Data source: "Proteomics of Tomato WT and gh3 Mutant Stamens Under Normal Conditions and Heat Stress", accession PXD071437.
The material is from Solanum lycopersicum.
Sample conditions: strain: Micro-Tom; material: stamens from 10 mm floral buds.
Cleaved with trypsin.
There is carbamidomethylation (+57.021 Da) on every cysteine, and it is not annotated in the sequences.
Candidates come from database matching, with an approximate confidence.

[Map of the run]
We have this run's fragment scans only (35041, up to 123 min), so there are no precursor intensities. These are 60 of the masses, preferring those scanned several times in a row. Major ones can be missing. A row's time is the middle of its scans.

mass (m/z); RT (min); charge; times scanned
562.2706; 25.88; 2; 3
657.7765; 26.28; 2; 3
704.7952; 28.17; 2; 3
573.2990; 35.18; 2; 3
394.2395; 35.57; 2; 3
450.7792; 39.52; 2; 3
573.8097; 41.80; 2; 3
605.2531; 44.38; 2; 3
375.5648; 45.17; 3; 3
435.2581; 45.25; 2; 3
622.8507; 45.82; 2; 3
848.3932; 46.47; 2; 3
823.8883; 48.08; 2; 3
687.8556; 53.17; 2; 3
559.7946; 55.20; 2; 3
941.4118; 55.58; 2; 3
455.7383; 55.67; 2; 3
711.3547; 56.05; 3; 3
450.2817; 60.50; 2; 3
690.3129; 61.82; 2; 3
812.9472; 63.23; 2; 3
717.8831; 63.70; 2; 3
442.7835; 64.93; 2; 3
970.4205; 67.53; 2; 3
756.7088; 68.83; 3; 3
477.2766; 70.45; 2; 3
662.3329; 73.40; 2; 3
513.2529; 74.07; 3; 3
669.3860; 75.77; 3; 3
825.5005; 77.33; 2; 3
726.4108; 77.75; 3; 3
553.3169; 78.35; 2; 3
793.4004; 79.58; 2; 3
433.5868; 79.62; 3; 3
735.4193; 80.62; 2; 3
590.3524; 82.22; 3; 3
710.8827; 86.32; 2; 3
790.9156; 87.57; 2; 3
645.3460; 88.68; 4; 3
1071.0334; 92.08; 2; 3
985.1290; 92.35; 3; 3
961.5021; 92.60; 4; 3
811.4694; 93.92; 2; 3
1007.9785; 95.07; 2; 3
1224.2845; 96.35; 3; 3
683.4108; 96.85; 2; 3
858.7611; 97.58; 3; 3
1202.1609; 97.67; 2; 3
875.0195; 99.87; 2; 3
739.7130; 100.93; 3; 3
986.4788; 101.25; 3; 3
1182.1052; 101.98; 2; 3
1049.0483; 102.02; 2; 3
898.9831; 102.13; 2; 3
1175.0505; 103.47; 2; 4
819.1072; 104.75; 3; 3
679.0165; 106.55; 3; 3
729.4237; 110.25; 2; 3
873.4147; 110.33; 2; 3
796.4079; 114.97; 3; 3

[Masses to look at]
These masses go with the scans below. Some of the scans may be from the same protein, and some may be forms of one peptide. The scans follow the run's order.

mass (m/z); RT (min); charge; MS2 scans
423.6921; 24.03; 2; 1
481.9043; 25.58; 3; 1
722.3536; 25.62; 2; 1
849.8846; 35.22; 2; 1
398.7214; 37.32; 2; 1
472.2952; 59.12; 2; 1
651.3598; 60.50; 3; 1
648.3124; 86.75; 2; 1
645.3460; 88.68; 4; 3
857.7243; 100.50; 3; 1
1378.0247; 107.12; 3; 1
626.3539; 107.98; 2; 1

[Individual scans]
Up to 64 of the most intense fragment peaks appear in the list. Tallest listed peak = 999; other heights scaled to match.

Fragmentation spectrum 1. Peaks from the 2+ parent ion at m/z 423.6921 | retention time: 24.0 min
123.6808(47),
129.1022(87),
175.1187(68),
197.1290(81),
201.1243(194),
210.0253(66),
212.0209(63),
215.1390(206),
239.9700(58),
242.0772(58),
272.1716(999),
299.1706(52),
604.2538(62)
Proposed peptide: ELGCDPR
Confidence: 98%
Explained peaks: y1 (175.1187), y2 (272.1716), y5 (604.2538), a2 (215.1390)

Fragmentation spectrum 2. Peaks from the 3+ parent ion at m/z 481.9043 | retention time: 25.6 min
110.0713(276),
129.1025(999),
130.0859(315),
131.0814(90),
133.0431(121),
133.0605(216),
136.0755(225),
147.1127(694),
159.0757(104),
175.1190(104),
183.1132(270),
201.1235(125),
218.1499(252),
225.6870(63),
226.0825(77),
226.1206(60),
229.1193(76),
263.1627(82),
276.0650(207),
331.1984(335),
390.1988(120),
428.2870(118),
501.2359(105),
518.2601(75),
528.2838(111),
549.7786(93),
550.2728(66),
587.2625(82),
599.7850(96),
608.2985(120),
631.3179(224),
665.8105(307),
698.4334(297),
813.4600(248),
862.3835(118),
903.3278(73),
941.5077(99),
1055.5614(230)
Proposed peptide: LDCNQDNRPLAK
Confidence: 99%
Explained peaks: y1 (147.1127), y2 (218.1499), y4 (428.2870), y6 (698.4334), y7 (813.4600), y8 (941.5077), y9 (1055.5614), y9(2+) (528.2838), y10(2+) (608.2985), y11(2+) (665.8105), b2 (229.1193), y1-18 (129.1025), y1-17 (130.0859), y10-17(2+) (599.7850), a2 (201.1235), int DC (276.0650), immonium C(cam) (133.0431)

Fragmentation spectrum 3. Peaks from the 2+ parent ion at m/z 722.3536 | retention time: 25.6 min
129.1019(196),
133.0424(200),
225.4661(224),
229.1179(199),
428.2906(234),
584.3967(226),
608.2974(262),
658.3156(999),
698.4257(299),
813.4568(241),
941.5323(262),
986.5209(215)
Same neutral mass as scan 2, at another charge and at about the same time. Shared peaks include that scan's b2, y4, y6, y7 and y10(2+).
Proposed peptide: LDCNQDNRPLAK
Confidence: 99%
Explained peaks: y4 (428.2906), y5 (584.3967), y6 (698.4257), y7 (813.4568), y8 (941.5323), y10(2+) (608.2974), b2 (229.1179), y1-18 (129.1019), immonium C(cam) (133.0424)

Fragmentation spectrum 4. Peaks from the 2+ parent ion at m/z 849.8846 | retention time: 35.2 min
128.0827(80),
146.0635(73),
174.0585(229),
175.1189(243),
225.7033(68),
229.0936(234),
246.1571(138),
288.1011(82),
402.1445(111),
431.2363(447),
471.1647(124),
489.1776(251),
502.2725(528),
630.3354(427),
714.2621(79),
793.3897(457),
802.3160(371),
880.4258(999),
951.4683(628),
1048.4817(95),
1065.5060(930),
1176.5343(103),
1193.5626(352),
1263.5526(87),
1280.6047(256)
Proposed peptide: no reliable match

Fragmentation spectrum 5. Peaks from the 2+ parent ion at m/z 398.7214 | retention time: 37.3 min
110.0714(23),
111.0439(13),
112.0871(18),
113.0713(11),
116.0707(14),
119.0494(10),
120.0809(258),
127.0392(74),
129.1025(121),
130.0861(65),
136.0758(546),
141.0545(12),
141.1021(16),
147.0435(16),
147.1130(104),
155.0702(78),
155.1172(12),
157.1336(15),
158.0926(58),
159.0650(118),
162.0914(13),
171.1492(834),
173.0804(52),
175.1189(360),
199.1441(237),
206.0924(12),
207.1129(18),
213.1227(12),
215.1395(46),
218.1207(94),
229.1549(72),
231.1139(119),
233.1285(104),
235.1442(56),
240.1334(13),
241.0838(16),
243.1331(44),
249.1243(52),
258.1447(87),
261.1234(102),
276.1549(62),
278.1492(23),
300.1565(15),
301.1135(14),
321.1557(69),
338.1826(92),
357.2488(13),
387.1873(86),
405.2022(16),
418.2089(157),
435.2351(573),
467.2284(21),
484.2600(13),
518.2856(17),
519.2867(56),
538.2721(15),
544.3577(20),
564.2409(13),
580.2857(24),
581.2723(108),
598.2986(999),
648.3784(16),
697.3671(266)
Proposed peptide: no confident match

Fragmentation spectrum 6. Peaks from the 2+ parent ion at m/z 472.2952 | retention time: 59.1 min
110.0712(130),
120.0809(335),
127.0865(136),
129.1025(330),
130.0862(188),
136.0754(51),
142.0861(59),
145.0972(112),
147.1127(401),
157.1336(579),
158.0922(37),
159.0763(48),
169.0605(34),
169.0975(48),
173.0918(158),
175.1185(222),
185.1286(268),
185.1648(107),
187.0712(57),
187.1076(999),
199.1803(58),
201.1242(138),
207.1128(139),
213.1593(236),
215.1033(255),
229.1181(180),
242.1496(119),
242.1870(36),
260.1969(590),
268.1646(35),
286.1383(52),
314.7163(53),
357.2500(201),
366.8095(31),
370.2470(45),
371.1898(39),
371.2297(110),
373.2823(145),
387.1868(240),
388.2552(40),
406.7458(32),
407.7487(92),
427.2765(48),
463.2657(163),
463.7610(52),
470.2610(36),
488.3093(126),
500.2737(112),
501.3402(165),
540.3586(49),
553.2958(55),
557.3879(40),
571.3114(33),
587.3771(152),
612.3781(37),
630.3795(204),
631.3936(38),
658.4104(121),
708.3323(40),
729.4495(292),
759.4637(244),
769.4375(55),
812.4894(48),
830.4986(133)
Proposed peptide: LATAVDIIK
Confidence: 99%
Explained peaks: y1 (147.1127), y2 (260.1969), y3 (373.2823), y4 (488.3093), y5 (587.3771), y6 (658.4104), y7 (759.4637), y8 (830.4986), b2 (185.1286), b6 (571.3114), y1-18 (129.1025), y1-17 (130.0862), y2-18 (242.1870), y7-18(2+) (371.2297), y8-18 (812.4894), y8-18(2+) (406.7458), b3-18 (268.1646), b6-18 (553.2958), a2 (157.1336), int AVD (286.1383), int TAVD (387.1868)
Likely co-fragmented peptide: DVVELQLK/2 at m/z 472.28, with b2 (215.1033), y3 (388.2552), y4 (501.3402), y5 (630.3795), y6 (729.4495)

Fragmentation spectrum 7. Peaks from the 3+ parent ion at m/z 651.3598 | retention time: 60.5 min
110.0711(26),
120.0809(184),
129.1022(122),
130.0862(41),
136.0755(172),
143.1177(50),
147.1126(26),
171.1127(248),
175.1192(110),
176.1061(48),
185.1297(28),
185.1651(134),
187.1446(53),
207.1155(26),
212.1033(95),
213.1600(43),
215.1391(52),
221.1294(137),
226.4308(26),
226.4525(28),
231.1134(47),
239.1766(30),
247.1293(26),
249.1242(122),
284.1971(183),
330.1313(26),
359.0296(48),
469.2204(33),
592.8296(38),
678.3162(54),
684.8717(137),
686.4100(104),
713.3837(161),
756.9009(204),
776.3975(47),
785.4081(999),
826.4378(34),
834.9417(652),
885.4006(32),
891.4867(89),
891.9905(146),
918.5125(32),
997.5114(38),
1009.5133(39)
Proposed peptide: no reliable match

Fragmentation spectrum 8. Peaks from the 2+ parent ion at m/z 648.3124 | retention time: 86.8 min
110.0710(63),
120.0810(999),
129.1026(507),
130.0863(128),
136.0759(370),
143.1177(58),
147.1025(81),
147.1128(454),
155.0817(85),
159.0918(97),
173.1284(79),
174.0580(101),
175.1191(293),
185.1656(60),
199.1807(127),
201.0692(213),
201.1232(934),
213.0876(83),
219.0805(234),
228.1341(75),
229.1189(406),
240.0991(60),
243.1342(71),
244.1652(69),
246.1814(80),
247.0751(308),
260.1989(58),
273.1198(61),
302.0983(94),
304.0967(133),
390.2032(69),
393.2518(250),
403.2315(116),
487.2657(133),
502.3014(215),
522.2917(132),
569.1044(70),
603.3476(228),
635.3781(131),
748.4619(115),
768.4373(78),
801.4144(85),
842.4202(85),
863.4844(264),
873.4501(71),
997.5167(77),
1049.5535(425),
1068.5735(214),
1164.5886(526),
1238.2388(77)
Proposed peptide: MDGEDLLEFVK
Confidence: 99%
Explained peaks: y1 (147.1128), y2 (246.1814), y3 (393.2518), y4 (522.2917), y5 (635.3781), y6 (748.4619), y7 (863.4844), y9 (1049.5535), y10 (1164.5886), b2 (247.0751), b3 (304.0967), y1-18 (129.1026), y1-17 (130.0863), a2 (219.0805), int DL-28 (201.1232), int DL (229.1189), int LE (243.1342), int DGE (302.0983), int LEF (390.2032), immonium F (120.0810)

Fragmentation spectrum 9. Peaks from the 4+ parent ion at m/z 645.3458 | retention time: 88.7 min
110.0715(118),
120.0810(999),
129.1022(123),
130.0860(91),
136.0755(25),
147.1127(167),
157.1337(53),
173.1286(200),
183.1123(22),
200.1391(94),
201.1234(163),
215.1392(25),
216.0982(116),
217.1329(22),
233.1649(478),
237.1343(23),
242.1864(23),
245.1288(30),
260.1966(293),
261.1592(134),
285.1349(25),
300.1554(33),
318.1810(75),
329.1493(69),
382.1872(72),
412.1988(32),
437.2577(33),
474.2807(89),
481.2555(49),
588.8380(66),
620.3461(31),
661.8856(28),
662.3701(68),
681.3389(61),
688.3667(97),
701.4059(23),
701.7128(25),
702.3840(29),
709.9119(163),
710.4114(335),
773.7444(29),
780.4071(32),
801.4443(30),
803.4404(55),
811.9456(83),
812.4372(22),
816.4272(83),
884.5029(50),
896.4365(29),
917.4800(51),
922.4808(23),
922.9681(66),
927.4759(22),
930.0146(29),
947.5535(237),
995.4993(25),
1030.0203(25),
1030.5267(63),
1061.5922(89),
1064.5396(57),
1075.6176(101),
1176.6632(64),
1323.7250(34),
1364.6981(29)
Proposed peptide: unidentified

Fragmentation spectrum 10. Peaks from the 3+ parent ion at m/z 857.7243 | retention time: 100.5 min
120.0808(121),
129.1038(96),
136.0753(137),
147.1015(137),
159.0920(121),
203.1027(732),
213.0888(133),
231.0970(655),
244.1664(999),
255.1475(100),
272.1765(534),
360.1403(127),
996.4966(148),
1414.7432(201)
Proposed peptide: TEEEGSDYLVDHSIVMYLMDPK
Confidence: 60%
Explained peaks: y2 (244.1664), y8 (996.4966), b2 (231.0970), b3 (360.1403), y1-18 (129.1038), b2-18 (213.0888), a2 (203.1027), immonium Y (136.0753)

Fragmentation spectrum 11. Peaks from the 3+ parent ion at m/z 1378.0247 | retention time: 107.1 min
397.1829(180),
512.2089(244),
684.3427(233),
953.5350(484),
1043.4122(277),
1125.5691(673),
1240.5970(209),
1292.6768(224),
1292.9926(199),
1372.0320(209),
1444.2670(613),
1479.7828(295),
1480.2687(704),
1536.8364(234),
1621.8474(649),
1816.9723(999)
Proposed peptide: not identified

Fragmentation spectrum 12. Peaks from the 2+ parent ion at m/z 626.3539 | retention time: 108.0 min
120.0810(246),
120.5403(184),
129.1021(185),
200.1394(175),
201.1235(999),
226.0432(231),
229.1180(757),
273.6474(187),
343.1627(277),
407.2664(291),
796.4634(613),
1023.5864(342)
Proposed peptide: VENIFLEFLK
Confidence: 90%
Explained peaks: y3 (407.2664), y6 (796.4634), y8 (1023.5864), b2 (229.1180), b3 (343.1627), y1-18 (129.1021), a2 (201.1235), immonium F (120.0810)

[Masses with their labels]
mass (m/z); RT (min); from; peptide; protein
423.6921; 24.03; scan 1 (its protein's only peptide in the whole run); ELGCDPR; Uncharacterized protein (A0A3Q7FSA6) (rests on one peptide)
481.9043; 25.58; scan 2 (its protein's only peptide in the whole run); LDCNQDNRPLAK; Thioredoxin domain-containing protein (A0A3Q7GPV9) (rests on one peptide)
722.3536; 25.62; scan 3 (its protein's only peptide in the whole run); LDCNQDNRPLAK; Thioredoxin domain-containing protein (A0A3Q7GPV9) (rests on one peptide)
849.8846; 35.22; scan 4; unlabelled; -
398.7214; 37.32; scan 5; unlabelled; -
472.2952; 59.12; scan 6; LATAVDIIK; Thioredoxin domain-containing protein (A0A3Q7HXP5)
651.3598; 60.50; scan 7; unlabelled; -
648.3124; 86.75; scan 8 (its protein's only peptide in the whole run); MDGEDLLEFVK; EF-hand domain-containing protein (A0A3Q7EVQ8) (rests on one peptide)
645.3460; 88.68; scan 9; unlabelled; -
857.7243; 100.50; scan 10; TEEEGSDYLVDHSIVMYLMDPK (uncertain); Thioredoxin domain-containing protein (A0A3Q7HXP5), if the peptide is right
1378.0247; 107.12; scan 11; unlabelled; -
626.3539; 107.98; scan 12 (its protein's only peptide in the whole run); VENIFLEFLK; DNA replication licensing factor MCM6 (A0A3Q7F5V9) (rests on one peptide)